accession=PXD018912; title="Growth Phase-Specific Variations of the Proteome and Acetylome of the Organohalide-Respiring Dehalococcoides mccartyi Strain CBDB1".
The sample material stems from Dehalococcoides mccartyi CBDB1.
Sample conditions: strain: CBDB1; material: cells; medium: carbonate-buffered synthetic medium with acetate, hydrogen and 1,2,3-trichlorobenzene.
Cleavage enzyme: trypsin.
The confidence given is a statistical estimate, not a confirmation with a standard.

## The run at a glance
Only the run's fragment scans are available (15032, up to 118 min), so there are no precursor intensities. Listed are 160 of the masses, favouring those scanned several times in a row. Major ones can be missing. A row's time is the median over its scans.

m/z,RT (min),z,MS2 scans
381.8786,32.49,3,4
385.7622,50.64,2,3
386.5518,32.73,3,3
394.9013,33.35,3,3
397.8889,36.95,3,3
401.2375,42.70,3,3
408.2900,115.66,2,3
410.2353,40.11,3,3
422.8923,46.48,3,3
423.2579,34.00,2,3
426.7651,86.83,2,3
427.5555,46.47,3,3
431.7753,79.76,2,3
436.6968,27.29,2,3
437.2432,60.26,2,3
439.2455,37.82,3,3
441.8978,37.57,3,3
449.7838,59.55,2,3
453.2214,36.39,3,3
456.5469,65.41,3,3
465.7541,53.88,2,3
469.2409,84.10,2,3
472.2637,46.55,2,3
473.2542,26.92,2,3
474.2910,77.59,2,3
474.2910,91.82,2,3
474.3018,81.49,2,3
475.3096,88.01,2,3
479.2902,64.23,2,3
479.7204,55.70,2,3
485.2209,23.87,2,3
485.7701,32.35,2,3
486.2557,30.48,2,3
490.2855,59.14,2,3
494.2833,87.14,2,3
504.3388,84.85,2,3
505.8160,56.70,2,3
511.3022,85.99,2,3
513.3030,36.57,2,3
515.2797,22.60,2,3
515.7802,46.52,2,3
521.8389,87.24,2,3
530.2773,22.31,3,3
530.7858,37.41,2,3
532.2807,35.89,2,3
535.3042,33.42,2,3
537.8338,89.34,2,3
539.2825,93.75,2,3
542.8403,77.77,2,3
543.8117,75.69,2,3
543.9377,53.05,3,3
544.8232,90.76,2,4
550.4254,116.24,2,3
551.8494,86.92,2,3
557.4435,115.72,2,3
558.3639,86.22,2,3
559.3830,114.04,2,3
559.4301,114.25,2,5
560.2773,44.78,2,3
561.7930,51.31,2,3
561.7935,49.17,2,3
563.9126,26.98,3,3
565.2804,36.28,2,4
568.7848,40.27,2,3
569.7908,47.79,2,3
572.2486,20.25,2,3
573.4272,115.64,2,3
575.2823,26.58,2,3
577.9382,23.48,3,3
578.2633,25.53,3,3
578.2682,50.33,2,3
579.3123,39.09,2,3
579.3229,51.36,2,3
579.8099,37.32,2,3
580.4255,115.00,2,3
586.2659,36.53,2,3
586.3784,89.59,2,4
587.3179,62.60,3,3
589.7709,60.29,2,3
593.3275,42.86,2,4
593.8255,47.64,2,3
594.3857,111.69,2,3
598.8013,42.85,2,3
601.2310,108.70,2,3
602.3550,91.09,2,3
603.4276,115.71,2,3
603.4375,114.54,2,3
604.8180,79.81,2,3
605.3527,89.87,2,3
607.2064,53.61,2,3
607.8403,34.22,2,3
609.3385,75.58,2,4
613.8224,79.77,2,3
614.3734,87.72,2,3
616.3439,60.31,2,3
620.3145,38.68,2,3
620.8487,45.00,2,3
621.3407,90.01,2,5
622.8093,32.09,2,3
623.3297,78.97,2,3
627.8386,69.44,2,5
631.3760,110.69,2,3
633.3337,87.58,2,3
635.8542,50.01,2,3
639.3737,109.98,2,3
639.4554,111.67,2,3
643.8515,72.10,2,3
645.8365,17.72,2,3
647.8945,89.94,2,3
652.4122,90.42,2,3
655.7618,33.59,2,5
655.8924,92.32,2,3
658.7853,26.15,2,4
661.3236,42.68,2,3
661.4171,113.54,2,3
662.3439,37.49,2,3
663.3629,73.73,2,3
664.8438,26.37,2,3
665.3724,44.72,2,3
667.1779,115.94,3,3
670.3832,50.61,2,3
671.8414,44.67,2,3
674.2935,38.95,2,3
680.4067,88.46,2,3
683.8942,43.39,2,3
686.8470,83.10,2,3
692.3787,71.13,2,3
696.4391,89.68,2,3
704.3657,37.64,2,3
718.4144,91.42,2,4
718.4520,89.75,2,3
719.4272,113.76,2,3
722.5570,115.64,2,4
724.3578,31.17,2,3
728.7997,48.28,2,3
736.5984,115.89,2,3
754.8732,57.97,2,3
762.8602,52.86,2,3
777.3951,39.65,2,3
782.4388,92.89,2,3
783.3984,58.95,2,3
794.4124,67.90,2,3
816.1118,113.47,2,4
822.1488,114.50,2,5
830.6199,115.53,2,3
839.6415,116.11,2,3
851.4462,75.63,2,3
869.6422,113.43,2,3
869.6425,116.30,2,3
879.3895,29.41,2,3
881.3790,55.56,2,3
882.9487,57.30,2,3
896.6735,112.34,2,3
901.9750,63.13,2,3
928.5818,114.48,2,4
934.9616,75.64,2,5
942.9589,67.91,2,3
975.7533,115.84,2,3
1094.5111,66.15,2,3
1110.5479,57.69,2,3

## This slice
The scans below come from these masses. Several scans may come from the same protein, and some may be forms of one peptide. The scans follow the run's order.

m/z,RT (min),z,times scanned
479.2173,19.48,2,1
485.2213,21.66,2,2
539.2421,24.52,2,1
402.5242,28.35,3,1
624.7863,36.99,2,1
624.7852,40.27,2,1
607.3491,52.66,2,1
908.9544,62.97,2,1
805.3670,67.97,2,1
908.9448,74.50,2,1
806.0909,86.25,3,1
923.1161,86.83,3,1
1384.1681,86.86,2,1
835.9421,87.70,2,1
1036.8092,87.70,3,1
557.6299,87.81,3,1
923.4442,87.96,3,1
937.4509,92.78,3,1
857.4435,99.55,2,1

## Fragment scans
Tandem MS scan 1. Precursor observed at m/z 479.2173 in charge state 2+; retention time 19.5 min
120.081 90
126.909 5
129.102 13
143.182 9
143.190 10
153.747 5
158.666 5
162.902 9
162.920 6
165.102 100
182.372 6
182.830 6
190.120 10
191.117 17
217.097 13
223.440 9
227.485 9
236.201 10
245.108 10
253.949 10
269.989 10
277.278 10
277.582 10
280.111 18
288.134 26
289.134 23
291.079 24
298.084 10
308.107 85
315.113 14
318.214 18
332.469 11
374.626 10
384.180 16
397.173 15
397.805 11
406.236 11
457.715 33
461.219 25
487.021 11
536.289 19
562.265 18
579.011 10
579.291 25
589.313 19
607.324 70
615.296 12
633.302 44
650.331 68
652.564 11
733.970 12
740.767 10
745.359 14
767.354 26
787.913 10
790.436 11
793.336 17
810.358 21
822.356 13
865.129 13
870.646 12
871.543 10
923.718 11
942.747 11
Peak identities: 190.120 [y1 +K(carb)], 318.214 [y2 +K], 579.291 [y4 +TC(cam)], 650.331 [y5 +A], 810.358 [y6 +C(cam)], 308.107 [b2 +FC(cam)], 461.219 [y3-NH3], 562.265 [y4-NH3], 633.302 [y5-NH3], 793.336 [y6-NH3], 397.173 [y6-NH3^2], 280.111 [a2], 120.081 [Imm-F]
Rank 1: FC(cam)ATC(cam)KK(carb), 65%; FC(cam)ATC(cam)K(carb)K, 20%
Too few site-determining ions to place the modification firmly.
From: Reductive dehalogenase (CVH13_01062, A0A2J1DWK1)

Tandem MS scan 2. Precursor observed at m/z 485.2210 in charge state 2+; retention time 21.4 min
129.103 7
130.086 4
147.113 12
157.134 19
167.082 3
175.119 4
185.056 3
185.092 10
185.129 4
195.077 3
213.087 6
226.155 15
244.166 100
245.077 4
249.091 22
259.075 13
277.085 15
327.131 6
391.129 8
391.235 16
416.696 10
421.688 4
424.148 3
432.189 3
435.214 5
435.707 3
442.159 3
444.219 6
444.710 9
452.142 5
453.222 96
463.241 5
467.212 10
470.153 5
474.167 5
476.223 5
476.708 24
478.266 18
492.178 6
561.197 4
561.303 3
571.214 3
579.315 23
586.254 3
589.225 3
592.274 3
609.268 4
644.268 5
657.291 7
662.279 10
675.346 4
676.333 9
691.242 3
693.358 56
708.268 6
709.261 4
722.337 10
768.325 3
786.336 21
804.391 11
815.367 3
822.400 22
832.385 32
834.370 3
Peak identities: 147.113 [y1 +K], 244.166 [y2 +P], 391.235 [y3 +F], 478.266 [y4 +S], 579.315 [y5 +T], 693.358 [y6 +N], 822.400 [y7 +E], 277.085 [b2 +M(ox)E], 391.129 [b3 +N], 492.178 [b4 +T], 129.103 [y1-H2O], 130.086 [y1-NH3], 226.155 [y2-H2O], 561.303 [y5-H2O], 675.346 [y6-H2O], 676.333 [y6-NH3], 804.391 [y7-H2O], 213.087 [b2-CH4SO], 259.075 [b2-H2O], 327.131 [b3-CH4SO], 474.167 [b4-H2O], 561.197 [b5-H2O], 662.279 [b6-CH4SO], 708.268 [b6-H2O], 249.091 [a2], 453.222 [precursor-CH4SO^2], 476.708 [precursor-NH3^2]
Rank 1: M(ox)ENTSFPK, 99%
From: Uncharacterized protein (cbdbA1422, A0A916NVX9)

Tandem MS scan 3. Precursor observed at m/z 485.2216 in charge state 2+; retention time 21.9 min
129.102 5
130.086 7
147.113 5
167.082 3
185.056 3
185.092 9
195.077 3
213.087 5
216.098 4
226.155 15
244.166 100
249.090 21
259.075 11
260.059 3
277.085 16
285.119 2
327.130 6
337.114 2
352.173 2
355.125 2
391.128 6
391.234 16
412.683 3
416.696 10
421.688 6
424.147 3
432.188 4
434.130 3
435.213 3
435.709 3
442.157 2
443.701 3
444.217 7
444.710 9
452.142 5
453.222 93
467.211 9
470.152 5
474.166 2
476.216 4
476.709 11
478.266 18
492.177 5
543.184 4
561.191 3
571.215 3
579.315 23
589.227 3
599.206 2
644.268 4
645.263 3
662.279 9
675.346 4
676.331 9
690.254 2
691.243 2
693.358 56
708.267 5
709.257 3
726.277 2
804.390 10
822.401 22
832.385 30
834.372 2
The same precursor as scan 2. Shared peaks include scan 2's b4, y1, y2, y3, y4, y5, y6 and y7.
Peak identities: 147.113 [y1 +K], 244.166 [y2 +P], 391.234 [y3 +F], 478.266 [y4 +S], 579.315 [y5 +T], 693.358 [y6 +N], 822.401 [y7 +E], 277.085 [b2 +M(ox)E], 391.128 [b3 +N], 492.177 [b4 +T], 726.277 [b6 +SF], 129.102 [y1-H2O], 130.086 [y1-NH3], 226.155 [y2-H2O], 675.346 [y6-H2O], 676.331 [y6-NH3], 804.390 [y7-H2O], 213.087 [b2-CH4SO], 259.075 [b2-H2O], 327.130 [b3-CH4SO], 474.166 [b4-H2O], 662.279 [b6-CH4SO], 708.267 [b6-H2O], 709.257 [b6-NH3], 249.090 [a2], 453.222 [precursor-CH4SO^2], 476.216 [precursor-H2O^2], 476.709 [precursor-NH3^2], 216.098 [int(NT)]
Rank 1: M(ox)ENTSFPK, 99%
From: Uncharacterized protein (cbdbA1422, A0A916NVX9)

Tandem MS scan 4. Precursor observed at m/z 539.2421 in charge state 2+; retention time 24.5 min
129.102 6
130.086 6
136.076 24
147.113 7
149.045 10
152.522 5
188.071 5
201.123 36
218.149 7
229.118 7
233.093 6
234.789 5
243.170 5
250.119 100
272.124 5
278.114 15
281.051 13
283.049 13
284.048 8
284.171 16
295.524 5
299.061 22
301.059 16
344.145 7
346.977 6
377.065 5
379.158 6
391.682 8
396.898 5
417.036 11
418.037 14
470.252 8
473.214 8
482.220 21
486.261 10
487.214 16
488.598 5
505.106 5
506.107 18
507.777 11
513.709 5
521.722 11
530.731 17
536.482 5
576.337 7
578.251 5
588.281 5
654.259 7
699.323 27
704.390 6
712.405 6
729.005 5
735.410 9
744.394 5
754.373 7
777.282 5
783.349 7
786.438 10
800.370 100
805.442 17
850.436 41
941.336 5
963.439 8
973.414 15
Peak identities: 147.113 [y1 +K], 284.171 [y2 +H], 470.252 [y3 +W], 699.323 [y5 +ND], 800.370 [y6 +T], 963.439 [y7 +Y], 482.220 [y7^2], 278.114 [b2 +NY], 379.158 [b3 +T], 129.102 [y1-H2O], 130.086 [y1-NH3], 783.349 [y6-NH3], 391.682 [y6-H2O^2], 473.214 [y7-H2O^2], 777.282 [b6-NH3], 250.119 [a2], 530.731 [precursor-NH3^2], 136.076 [Imm-Y]
Rank 1: NYTNDWHK, 99%
From: Reductive dehalogenase (CVH13_01062, A0A2J1DWK1)
Likely also present: DGVTQTSAGIK/2 at m/z 538.78, with 272.124 [b3], 576.337 [y6], 704.390 [y7], 805.442 [y8]

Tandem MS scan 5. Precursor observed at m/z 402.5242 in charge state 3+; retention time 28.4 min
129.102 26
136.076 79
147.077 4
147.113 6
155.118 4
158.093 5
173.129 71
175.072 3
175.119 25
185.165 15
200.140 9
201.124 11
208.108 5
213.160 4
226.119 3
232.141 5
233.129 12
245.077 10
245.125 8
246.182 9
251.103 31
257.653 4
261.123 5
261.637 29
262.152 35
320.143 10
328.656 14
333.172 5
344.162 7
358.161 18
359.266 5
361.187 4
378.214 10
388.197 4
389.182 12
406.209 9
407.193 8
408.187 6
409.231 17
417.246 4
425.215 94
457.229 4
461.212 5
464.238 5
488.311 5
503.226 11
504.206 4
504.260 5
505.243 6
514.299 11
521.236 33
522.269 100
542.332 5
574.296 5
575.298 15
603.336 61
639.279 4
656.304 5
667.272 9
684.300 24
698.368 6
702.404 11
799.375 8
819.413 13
Peak identities: 175.119 [y1 +R], 262.152 [y2 +S], 425.215 [y3 +Y], 522.269 [y4 +P], 261.637 [y4^2], 799.375 [y6 +NY], 464.238 [y7^2 +K], 407.193 [b3 +DYK], 521.236 [b4 +N], 261.123 [b4^2], 684.300 [b5 +Y], 158.093 [y1-NH3], 245.125 [y2-NH3], 408.187 [y3-NH3], 504.260 [y4-H2O], 505.243 [y4-NH3], 389.182 [b3-H2O], 503.226 [b4-H2O], 504.206 [b4-NH3], 667.272 [b5-NH3], 251.103 [a2], 656.304 [a5], 406.209 [int(YKN)], 136.076 [Imm-Y]
Rank 1: DYKNYPYSR, 99%
From: Reductive dehalogenase (CVH13_01062, A0A2J1DWK1)
Likely also present: TVDELVK/2 at m/z 402.23, with 147.113 [y1], 201.124 [b2], 246.182 [y2], 359.266 [y3], 488.311 [y4], 603.336 [y5], 702.404 [y6]

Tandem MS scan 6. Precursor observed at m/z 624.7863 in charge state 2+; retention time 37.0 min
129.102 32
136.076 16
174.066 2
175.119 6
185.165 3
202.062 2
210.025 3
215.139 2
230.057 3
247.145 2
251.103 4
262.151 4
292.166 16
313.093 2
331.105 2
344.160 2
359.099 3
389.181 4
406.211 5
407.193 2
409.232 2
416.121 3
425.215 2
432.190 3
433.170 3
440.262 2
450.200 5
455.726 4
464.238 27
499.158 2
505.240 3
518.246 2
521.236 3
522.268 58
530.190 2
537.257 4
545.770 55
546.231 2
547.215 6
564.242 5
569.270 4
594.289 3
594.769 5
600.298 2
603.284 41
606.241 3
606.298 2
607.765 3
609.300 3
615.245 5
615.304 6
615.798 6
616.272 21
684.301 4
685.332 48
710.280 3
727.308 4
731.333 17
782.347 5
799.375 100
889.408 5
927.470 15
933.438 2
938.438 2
Compared with scan 5, the neutral mass is about 43.01 Da heavier. Recurring here: scan 5's y1, y2, y3, y4, y6 and y7^2. Moved by the same mass: that scan's b3 to 450.200, b4 to 564.242, b5 to 727.308.
Peak identities: 175.119 [y1 +R], 262.151 [y2 +S], 425.215 [y3 +Y], 522.268 [y4 +P], 685.332 [y5 +Y], 799.375 [y6 +N], 927.470 [y7 +K], 464.238 [y7^2], 545.770 [y8^2 +Y], 450.200 [b3 +(carb)-DYK], 564.242 [b4 +N], 727.308 [b5 +Y], 505.240 [y4-NH3], 782.347 [y6-NH3], 455.726 [y7-NH3^2], 537.257 [y8-NH3^2], 432.190 [b3-H2O], 433.170 [b3-NH3], 546.231 [b4-H2O], 547.215 [b4-NH3], 710.280 [b5-NH3], 616.272 [precursor-NH3^2], 251.103 [int(YS)], 292.166 [int(YK)], 406.211 [int(YKN)], 569.270 [int(YKNY)], 136.076 [Imm-Y]
Rank 1: (carb)-DYKNYPYSR, 85%; another sequence or form, 15%
From: Reductive dehalogenase (CVH13_01062, A0A2J1DWK1)

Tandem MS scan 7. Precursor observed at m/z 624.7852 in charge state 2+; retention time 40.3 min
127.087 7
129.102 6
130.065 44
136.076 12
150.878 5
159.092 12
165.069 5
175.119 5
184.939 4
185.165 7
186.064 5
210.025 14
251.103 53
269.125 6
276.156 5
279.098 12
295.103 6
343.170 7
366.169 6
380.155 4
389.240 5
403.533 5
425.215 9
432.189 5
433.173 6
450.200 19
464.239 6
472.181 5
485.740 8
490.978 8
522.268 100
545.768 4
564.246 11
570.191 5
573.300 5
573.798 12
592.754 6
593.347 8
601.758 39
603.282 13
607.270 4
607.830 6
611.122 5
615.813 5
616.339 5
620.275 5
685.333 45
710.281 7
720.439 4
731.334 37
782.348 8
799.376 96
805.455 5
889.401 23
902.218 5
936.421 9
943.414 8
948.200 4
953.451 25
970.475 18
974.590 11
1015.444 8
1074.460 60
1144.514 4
The same precursor as scan 6, but 3 min later. A modification may sit on another residue here, which would move the fragments between the two sites. The peaks in common include scan 6's b3, b4, y1, y3, y4, y5 and y6.
Peak identities: 175.119 [y1 +R], 425.215 [y3 +YS], 522.268 [y4 +P], 685.333 [y5 +Y], 343.170 [y5^2], 799.376 [y6 +N], 970.475 [y7 +K(carb)], 485.740 [y7^2], 279.098 [b2 +DY], 450.200 [b3 +K(carb)], 564.246 [b4 +N], 1074.460 [b8], 782.348 [y6-NH3], 953.451 [y7-NH3], 432.189 [b3-H2O], 433.173 [b3-NH3], 710.281 [b5-NH3], 251.103 [a2], 136.076 [Imm-Y]
Rank 1: DYK(carb)NYPYSR, 90%
From: Reductive dehalogenase (CVH13_01062, A0A2J1DWK1)

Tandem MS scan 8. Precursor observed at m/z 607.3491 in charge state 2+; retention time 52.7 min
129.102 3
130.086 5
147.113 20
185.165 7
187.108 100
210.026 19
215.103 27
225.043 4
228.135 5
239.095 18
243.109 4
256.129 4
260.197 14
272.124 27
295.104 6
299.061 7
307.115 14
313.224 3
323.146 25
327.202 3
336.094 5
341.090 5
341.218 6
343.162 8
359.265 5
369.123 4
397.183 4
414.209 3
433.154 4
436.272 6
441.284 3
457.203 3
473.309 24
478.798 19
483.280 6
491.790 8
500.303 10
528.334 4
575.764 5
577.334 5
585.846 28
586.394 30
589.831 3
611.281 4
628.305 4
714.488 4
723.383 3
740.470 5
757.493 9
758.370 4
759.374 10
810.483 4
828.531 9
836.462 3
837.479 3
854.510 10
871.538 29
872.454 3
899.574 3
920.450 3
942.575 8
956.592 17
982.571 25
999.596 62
Peak identities: no ion series assigned
Rank 1: no peptide assigned

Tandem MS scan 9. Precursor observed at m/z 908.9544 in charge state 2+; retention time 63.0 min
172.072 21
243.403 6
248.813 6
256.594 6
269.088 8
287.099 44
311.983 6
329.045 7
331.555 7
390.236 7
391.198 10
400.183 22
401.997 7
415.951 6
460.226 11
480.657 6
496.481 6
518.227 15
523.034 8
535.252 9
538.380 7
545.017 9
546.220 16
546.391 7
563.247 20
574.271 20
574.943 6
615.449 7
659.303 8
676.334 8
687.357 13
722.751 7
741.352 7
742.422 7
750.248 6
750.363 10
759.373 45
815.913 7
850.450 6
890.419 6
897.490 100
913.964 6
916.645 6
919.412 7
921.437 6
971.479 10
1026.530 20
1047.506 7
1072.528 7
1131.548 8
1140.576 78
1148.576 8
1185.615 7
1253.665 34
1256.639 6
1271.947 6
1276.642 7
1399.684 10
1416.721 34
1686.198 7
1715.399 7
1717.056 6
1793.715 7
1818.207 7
Peak identities: 460.226 [y4], 574.271 [y5 +N], 687.357 [y6 +I], 897.490 [y8 +PI], 1026.530 [y9 +E], 1140.576 [y10 +N], 1253.665 [y11 +I], 1416.721 [y12 +Y], 172.072 [b2 +NG], 287.099 [b3 +D], 400.183 [b4 +I], 563.247 [b5 +Y], 676.334 [b6 +I], 919.412 [b8 +NE], 269.088 [b3-H2O], 546.220 [b5-NH3], 659.303 [b6-NH3], 535.252 [a5], 390.236 [int(IYI)], 391.198 [int(YIN)]
Rank 1: NGDIYINEPIINGNNR picked at isotope +1, 99%
From: Uncharacterized protein (cbdbA1422, A0A916NVX9)

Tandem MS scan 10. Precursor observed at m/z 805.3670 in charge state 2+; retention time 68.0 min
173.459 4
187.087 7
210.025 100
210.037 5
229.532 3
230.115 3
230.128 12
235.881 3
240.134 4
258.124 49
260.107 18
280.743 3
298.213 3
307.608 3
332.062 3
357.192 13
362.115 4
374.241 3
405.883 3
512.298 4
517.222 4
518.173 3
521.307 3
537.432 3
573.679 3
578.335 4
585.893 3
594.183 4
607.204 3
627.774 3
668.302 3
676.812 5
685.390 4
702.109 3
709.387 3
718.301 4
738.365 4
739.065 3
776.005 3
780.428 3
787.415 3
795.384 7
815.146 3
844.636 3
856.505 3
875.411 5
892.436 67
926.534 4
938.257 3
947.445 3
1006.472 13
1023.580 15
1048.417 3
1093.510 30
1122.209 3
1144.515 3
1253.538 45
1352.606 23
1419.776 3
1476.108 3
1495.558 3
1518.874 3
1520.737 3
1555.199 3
Peak identities: 374.241 [y3 +NLK], 521.307 [y4 +F], 578.335 [y5 +G], 738.365 [y6 +C(cam)], 795.384 [y7 +G], 892.436 [y8 +P], 1006.472 [y9 +N], 1093.510 [y10 +S], 1253.538 [y11 +C(cam)], 1352.606 [y12 +V], 676.812 [y12^2], 258.124 [b2 +AW], 357.192 [b3 +V], 517.222 [b4 +C(cam)], 718.301 [b6 +SN], 875.411 [y8-NH3], 668.302 [y12-NH3^2], 230.128 [a2], 362.115 [int(C(cam)SN)]
Rank 1: AWVC(cam)SNPGC(cam)GFNLK, 99%
From: Uncharacterized protein (cbdbA1422, A0A916NVX9)
Likely also present: MQLTEDKTVITQPAAVEQIAPK/3 at m/z 804.43, with 260.107 [b2], 685.390 [y6], 926.534 [y9], 947.445 [b8], 1023.580 [y10]

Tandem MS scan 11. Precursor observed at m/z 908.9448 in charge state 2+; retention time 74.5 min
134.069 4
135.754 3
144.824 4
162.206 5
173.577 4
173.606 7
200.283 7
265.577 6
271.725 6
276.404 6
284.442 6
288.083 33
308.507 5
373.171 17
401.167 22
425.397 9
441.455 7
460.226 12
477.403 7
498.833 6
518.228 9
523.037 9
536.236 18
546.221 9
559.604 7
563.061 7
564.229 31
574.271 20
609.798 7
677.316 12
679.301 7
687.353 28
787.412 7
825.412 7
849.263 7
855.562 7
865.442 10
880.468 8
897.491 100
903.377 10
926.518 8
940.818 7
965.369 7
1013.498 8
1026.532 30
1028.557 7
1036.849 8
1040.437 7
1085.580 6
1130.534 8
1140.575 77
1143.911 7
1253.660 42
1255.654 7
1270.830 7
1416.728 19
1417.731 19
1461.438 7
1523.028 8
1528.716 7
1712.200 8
Peak identities: 460.226 [y4], 574.271 [y5 +N], 687.353 [y6 +I], 897.491 [y8 +PI], 1026.532 [y9 +E], 1140.575 [y10 +N], 1253.660 [y11 +I], 1416.728 [y12 +Y], 288.083 [b3 +N(deam)GD], 401.167 [b4 +I], 564.229 [b5 +Y], 677.316 [b6 +I], 1130.534 [b10], 1528.716 [b14], 880.468 [y8-NH3], 546.221 [b5-H2O], 903.377 [b8-NH3], 373.171 [a4], 536.236 [a5], 1417.731 [y12 M+1]
Rank 1: N(deam)GDIYINEPIINGNNR, 98%
From: Uncharacterized protein (cbdbA1422, A0A916NVX9)

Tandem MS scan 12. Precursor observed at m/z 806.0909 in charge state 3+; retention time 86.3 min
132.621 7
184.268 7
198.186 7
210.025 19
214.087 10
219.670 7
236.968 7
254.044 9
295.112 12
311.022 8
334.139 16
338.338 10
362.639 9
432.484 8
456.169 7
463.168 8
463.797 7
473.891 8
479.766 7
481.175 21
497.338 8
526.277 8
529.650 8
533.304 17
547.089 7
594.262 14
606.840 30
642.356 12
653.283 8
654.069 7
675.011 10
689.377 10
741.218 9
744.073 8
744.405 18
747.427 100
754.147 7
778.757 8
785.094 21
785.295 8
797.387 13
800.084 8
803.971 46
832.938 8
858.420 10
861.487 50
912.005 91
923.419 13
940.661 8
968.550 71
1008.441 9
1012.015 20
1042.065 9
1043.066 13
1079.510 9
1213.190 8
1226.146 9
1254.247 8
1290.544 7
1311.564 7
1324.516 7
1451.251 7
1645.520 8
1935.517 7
Peak identities: 533.304 [y5], 606.840 [y11^2], 642.356 [y12^2 +A], 747.427 [y14^2 +PL], 803.971 [y15^2 +L], 861.487 [y16^2 +D], 912.005 [y17^2 +T], 968.550 [y18^2 +L], 1042.065 [y19^2 +M(ox)], 744.073 [y20^3 +F], 334.139 [b3 +ADF], 481.175 [b4 +M(ox)], 594.262 [b5 +L], 923.419 [b8 +TDL], 463.168 [b4-H2O], 800.084 [precursor-H2O^3], 295.112 [int(FM(ox))], 744.405 [y20^3 M+1]
Rank 1: ADFM(ox)LTDLPLAPTRPIDSGITR, 90%
From: Reductive dehalogenase (CVH13_01062, A0A2J1DWK1)

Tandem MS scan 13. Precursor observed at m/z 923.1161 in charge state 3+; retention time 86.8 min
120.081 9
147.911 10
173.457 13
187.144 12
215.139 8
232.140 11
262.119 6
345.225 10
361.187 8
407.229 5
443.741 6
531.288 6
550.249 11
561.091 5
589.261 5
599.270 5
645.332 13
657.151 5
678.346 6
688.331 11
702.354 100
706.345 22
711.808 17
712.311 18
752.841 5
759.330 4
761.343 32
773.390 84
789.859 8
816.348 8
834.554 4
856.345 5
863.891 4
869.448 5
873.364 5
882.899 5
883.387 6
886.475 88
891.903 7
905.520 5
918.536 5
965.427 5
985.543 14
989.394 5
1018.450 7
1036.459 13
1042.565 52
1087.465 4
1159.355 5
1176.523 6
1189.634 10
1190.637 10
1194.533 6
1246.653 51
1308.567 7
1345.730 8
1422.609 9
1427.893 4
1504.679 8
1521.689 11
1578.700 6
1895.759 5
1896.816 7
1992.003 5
Peak identities: 232.140 [y2 +GR], 345.225 [y3 +L], 531.288 [y5 +GE], 645.332 [y6 +N], 702.354 [y7 +G], 773.390 [y8 +A], 886.475 [y9 +L], 443.741 [y9^2], 985.543 [y10 +V], 1042.565 [y11 +G], 1189.634 [y12 +F], 1246.653 [y13 +G], 1345.730 [y14 +V], 215.139 [b2 +TL], 550.249 [b5 +GYD], 706.345 [b7 +GV], 965.427 [b10 +GSD], 1036.459 [b11 +A], 1194.533 [b13 +SA], 1308.567 [b14 +N], 1422.609 [b15 +N], 1521.689 [b16 +V], 1578.700 [b17 +G], 869.448 [y9-NH3], 589.261 [b6-H2O], 688.331 [b7-H2O], 1018.450 [b11-H2O], 1176.523 [b13-H2O], 187.144 [a2], 678.346 [a7], 262.119 [int(GFG)], 361.187 [int(VGFG)], 120.081 [Imm-F], 1190.637 [y12 M+1]
Rank 1: TLGYDGVGSDASANNVGFGVLAGNGELGR, 99%
From: Reductive dehalogenase (CVH13_01062, A0A2J1DWK1)

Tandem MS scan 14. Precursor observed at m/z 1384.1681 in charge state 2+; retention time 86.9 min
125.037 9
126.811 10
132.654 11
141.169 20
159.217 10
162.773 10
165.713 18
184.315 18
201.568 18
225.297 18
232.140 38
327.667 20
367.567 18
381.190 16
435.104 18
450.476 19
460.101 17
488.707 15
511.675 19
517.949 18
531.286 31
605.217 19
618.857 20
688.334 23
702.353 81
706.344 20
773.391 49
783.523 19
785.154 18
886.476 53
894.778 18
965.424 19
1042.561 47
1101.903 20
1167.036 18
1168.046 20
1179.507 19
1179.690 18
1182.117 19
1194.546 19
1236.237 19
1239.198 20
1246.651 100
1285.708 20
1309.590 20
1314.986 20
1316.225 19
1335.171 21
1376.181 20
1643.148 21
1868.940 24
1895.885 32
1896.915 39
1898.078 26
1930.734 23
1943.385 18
Same neutral mass as scan 13, in a different charge state and at about the same time. Shared peaks include scan 13's b13, y2, y5, y7, y8, y9, y11 and y13.
Peak identities: 232.140 [y2 +GR], 531.286 [y5 +GEL], 702.353 [y7 +GN], 773.391 [y8 +A], 886.476 [y9 +L], 1042.561 [y11 +GV], 1246.651 [y13 +GF], 706.344 [b7], 965.424 [b10 +GSD], 1194.546 [b13 +ASA], 688.334 [b7-H2O]
Rank 1: TLGYDGVGSDASANNVGFGVLAGNGELGR, 90%
From: Reductive dehalogenase (CVH13_01062, A0A2J1DWK1)

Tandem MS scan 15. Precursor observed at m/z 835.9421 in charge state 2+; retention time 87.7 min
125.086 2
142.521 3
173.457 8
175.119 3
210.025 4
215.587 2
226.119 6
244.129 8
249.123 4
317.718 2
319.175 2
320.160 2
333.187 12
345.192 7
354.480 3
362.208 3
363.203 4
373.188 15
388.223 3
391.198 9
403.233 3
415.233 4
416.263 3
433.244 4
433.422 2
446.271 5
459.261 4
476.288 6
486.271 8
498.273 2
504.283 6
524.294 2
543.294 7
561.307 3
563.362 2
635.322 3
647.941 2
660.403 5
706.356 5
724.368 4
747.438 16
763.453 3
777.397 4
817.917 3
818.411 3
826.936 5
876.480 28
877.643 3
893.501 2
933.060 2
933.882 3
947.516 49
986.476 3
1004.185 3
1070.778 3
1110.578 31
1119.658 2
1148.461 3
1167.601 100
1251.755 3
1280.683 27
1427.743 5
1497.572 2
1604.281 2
Peak identities: 175.119 [y1 +R], 333.187 [y3 +SA], 446.271 [y4 +I], 660.403 [y6 +TI], 747.438 [y7 +S], 876.480 [y8 +E], 947.516 [y9 +A], 1110.578 [y10 +Y], 1167.601 [y11 +G], 1280.683 [y12 +L], 1427.743 [y13 +F], 244.129 [b3 +AAT], 391.198 [b4 +F], 504.283 [b5 +L], 561.307 [b6 +G], 724.368 [b7 +Y], 226.119 [b3-H2O], 373.188 [b4-H2O], 486.271 [b5-H2O], 543.294 [b6-H2O], 706.356 [b7-H2O], 777.397 [b8-H2O], 363.203 [a4], 476.288 [a5], 826.936 [precursor-H2O^2], 249.123 [int(TF)], 320.160 [int(ATF)], 362.208 [int(TFL)], 433.244 [int(ATFL)]
Rank 1: AATFLGYAESTIISAR, 99%
From: Reductive dehalogenase (CVH13_01062, A0A2J1DWK1)

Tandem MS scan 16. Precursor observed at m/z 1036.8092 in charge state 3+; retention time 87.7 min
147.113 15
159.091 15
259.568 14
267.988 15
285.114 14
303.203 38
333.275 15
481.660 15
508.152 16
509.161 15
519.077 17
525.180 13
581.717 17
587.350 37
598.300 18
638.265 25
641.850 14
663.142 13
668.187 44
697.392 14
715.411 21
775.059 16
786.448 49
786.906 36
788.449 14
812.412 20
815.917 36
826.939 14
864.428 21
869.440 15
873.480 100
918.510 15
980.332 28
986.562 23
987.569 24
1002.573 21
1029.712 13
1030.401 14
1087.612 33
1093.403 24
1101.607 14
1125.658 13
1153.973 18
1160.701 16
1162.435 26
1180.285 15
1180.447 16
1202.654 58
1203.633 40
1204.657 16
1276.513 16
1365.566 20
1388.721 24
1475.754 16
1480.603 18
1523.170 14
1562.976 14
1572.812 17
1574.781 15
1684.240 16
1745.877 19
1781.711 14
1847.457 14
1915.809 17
Peak identities: 147.113 [y1 +K], 303.203 [y3 +GV], 587.350 [y6 +NGL], 715.411 [y7 +Q], 786.448 [y8 +A], 873.480 [y9 +S], 986.562 [y10 +L], 1087.612 [y11 +T], 1202.654 [y12 +D], 1388.721 [y13 +W], 1475.754 [y14 +S], 1572.812 [y15 +P], 786.906 [y15^2], 508.152 [b4], 668.187 [b5 +C(cam)], 980.332 [b9], 1093.403 [b10 +L], 1180.447 [b11 +S], 864.428 [y17-NH3^2], 1162.435 [b11-H2O], 159.091 [Imm-W], 987.569 [y10 M+1]
Rank 1: C(cam)AEM(ox)C(cam)PGSALSLADGPSWDTLSAQNGLGVK, 99%
From: Reductive dehalogenase (CVH13_01062, A0A2J1DWK1)

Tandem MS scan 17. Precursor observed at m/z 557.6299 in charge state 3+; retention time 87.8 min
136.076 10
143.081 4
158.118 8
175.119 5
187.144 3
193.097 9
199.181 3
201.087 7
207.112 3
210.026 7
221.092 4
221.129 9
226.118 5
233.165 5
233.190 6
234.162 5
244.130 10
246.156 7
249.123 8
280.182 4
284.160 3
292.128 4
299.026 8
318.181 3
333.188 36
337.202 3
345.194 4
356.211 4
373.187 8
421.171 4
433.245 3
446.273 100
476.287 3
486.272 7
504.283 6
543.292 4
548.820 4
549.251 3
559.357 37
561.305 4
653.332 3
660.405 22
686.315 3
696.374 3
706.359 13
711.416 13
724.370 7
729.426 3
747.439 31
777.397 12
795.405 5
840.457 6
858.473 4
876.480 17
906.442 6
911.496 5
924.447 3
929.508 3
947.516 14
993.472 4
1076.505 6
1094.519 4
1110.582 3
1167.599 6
The same neutral mass as scan 15, at another charge and at about the same time. Shared peaks include scan 15's y3, y4, y6, y7, y8, y9, y10 and y11.
Peak identities: 175.119 [y1 +R], 246.156 [y2 +A], 333.188 [y3 +S], 446.273 [y4 +I], 559.357 [y5 +I], 280.182 [y5^2], 660.405 [y6 +T], 747.439 [y7 +S], 876.480 [y8 +E], 947.516 [y9 +A], 1110.582 [y10 +Y], 1167.599 [y11 +G], 143.081 [b2 +AA], 244.130 [b3 +T], 504.283 [b5 +FL], 561.305 [b6 +G], 724.370 [b7 +Y], 795.405 [b8 +A], 924.447 [b9 +E], 729.426 [y7-H2O], 858.473 [y8-H2O], 929.508 [y9-H2O], 226.118 [b3-H2O], 373.187 [b4-H2O], 486.272 [b5-H2O], 543.292 [b6-H2O], 706.359 [b7-H2O], 777.397 [b8-H2O], 906.442 [b9-H2O], 993.472 [b10-H2O], 1094.519 [b11-H2O], 476.287 [a5], 696.374 [a7], 193.097 [int(GY-CO)], 201.087 [int(AE)], 221.092 [int(GY)], 221.129 [int(TF-CO)], 249.123 [int(TF)], 292.128 [int(GYA)], 318.181 [int(FLG)], 421.171 [int(GYAE)], 433.245 [int(ATFL)], 136.076 [Imm-Y]
Rank 1: AATFLGYAESTIISAR, 99%
From: Reductive dehalogenase (CVH13_01062, A0A2J1DWK1)

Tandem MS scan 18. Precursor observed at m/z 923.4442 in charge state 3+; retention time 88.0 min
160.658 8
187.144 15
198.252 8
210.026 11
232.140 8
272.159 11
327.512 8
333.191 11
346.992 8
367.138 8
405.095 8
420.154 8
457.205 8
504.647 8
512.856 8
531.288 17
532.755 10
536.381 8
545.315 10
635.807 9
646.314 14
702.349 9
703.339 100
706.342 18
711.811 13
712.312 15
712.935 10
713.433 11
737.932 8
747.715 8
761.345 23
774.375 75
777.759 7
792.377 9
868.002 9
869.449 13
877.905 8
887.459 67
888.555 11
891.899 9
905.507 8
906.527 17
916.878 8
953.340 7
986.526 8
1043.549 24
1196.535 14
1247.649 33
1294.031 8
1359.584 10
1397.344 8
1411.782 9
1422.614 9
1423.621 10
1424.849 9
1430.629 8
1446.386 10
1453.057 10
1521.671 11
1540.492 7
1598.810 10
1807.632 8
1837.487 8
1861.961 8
Against scan 13, the neutral mass is about 0.98 Da heavier. The peaks in common include scan 13's b7, b15, b16, y2 and y5. Shifted by that mass: scan 13's y6 to 646.314, y7 to 703.339, y8 to 774.375, y9 to 887.459, y10 to 986.526.
Peak identities: 232.140 [y2 +GR], 531.288 [y5 +GEL], 646.314 [y6 +N(deam)], 703.339 [y7 +G], 774.375 [y8 +A], 887.459 [y9 +L], 986.526 [y10 +V], 1043.549 [y11 +G], 1247.649 [y13 +GF], 272.159 [b3 +TLG], 706.342 [b7], 1422.614 [b15], 1521.671 [b16 +V], 869.449 [y9-H2O], 187.144 [a2], 1423.621 [b15 M+1]
Rank 1: TLGYDGVGSDASANNVGFGVLAGN(deam)GELGR, 90%
From: Reductive dehalogenase (CVH13_01062, A0A2J1DWK1)

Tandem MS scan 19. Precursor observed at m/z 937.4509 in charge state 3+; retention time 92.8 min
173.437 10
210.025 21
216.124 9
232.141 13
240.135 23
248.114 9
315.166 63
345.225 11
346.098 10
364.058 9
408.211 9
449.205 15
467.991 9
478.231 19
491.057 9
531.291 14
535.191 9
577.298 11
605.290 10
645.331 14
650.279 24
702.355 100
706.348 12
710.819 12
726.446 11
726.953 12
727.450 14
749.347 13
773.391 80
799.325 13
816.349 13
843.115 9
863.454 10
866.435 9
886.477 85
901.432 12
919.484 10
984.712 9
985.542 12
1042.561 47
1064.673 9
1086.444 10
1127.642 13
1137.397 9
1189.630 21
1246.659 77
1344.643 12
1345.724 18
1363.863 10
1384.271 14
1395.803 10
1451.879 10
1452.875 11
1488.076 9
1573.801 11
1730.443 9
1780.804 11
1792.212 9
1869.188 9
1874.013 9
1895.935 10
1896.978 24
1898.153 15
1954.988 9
Against scan 13, the neutral mass is about 43.00 Da heavier. The peaks in common include scan 13's y7, y8, y9, y10, y11, y12, y13 and y14. Shifted by that mass: scan 13's b7 to 749.347.
Peak identities: 232.141 [y2 +GR], 345.225 [y3 +L], 531.291 [y5 +GE], 645.331 [y6 +N], 702.355 [y7 +G], 773.391 [y8 +A], 886.477 [y9 +L], 985.542 [y10 +V], 1042.561 [y11 +G], 1189.630 [y12 +F], 1246.659 [y13 +G], 1345.724 [y14 +V], 1573.801 [y16 +NN], 866.435 [y18^2 +SA], 315.166 [b3 +(carb)-TLG], 478.231 [b4 +Y], 650.279 [b6 +DG], 749.347 [b7 +V], 240.135 [b2-H2O], 449.205 [int(LGYD)]
Rank 1: (carb)-TLGYDGVGSDASANNVGFGVLAGNGELGR, 90%
From: Reductive dehalogenase (CVH13_01062, A0A2J1DWK1)

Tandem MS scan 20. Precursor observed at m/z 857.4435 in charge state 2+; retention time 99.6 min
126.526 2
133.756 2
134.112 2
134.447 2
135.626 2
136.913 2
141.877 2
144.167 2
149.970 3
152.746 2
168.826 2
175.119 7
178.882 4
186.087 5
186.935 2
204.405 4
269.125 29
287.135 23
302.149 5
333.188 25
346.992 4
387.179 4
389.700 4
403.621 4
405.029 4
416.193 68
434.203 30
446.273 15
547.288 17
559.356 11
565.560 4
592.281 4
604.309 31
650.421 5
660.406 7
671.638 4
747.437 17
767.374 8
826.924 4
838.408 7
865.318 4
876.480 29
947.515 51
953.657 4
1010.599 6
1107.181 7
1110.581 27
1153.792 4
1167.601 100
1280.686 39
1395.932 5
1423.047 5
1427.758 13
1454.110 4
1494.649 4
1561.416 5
Against scan 15, this peptide measures about 43.00 Da heavier. Recurring here: scan 15's y6, y7, y8, y9, y10, y11, y12 and y13. Shifted by that mass: that scan's b3 to 287.135, b4 to 434.203, b5 to 547.288, b6 to 604.309, b7 to 767.374.
Peak identities: 175.119 [y1 +R], 333.188 [y3 +SA], 446.273 [y4 +I], 559.356 [y5 +I], 660.406 [y6 +T], 747.437 [y7 +S], 876.480 [y8 +E], 947.515 [y9 +A], 1110.581 [y10 +Y], 1167.601 [y11 +G], 1280.686 [y12 +L], 1427.758 [y13 +F], 186.087 [b2 +(carb)-AA], 287.135 [b3 +T], 434.203 [b4 +F], 547.288 [b5 +L], 604.309 [b6 +G], 767.374 [b7 +Y], 838.408 [b8 +A], 269.125 [b3-H2O], 416.193 [b4-H2O]
Rank 1: (carb)-AATFLGYAESTIISAR, 90%
From: Reductive dehalogenase (CVH13_01062, A0A2J1DWK1)

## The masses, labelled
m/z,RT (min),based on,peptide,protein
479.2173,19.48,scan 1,FC(cam)ATC(cam)KK(carb) (site uncertain),Reductive dehalogenase (A0A2J1DWK1)
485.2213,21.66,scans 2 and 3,M(ox)ENTSFPK,Uncharacterized protein (A0A916NVX9)
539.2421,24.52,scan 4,NYTNDWHK,Reductive dehalogenase (A0A2J1DWK1)
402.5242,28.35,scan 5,DYKNYPYSR,Reductive dehalogenase (A0A2J1DWK1)
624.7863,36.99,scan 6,(carb)-DYKNYPYSR,Reductive dehalogenase (A0A2J1DWK1)
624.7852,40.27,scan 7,DYK(carb)NYPYSR,Reductive dehalogenase (A0A2J1DWK1)
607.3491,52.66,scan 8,unassigned,-
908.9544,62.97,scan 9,NGDIYINEPIINGNNR picked at isotope +1,Uncharacterized protein (A0A916NVX9)
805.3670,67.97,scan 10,AWVC(cam)SNPGC(cam)GFNLK,Uncharacterized protein (A0A916NVX9)
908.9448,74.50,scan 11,N(deam)GDIYINEPIINGNNR,Uncharacterized protein (A0A916NVX9)
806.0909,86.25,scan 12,ADFM(ox)LTDLPLAPTRPIDSGITR,Reductive dehalogenase (A0A2J1DWK1)
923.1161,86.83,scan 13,TLGYDGVGSDASANNVGFGVLAGNGELGR,Reductive dehalogenase (A0A2J1DWK1)
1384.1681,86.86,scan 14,TLGYDGVGSDASANNVGFGVLAGNGELGR,Reductive dehalogenase (A0A2J1DWK1)
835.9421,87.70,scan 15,AATFLGYAESTIISAR,Reductive dehalogenase (A0A2J1DWK1)
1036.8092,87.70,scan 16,C(cam)AEM(ox)C(cam)PGSALSLADGPSWDTLSAQNGLGVK,Reductive dehalogenase (A0A2J1DWK1)
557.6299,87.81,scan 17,AATFLGYAESTIISAR,Reductive dehalogenase (A0A2J1DWK1)
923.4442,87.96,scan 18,TLGYDGVGSDASANNVGFGVLAGN(deam)GELGR,Reductive dehalogenase (A0A2J1DWK1)
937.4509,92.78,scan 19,(carb)-TLGYDGVGSDASANNVGFGVLAGNGELGR,Reductive dehalogenase (A0A2J1DWK1)
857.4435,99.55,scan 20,(carb)-AATFLGYAESTIISAR,Reductive dehalogenase (A0A2J1DWK1)

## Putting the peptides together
- Scans 1, 4, 5, 6, 7, 12, 13, 14, 15, 16, 17, 18, 19 and 20: 7 peptides of Reductive dehalogenase (CVH13_01062, A0A2J1DWK1). These scans cover residues 270-285, 292-320, 336-402 and 475-483 of its 488 residues.
- Scans 2, 3, 9, 10 and 11: 3 peptides of Uncharacterized protein (cbdbA1422, A0A916NVX9). These scans cover residues 1-8, 34-47 and 50-65 of its 67 residues.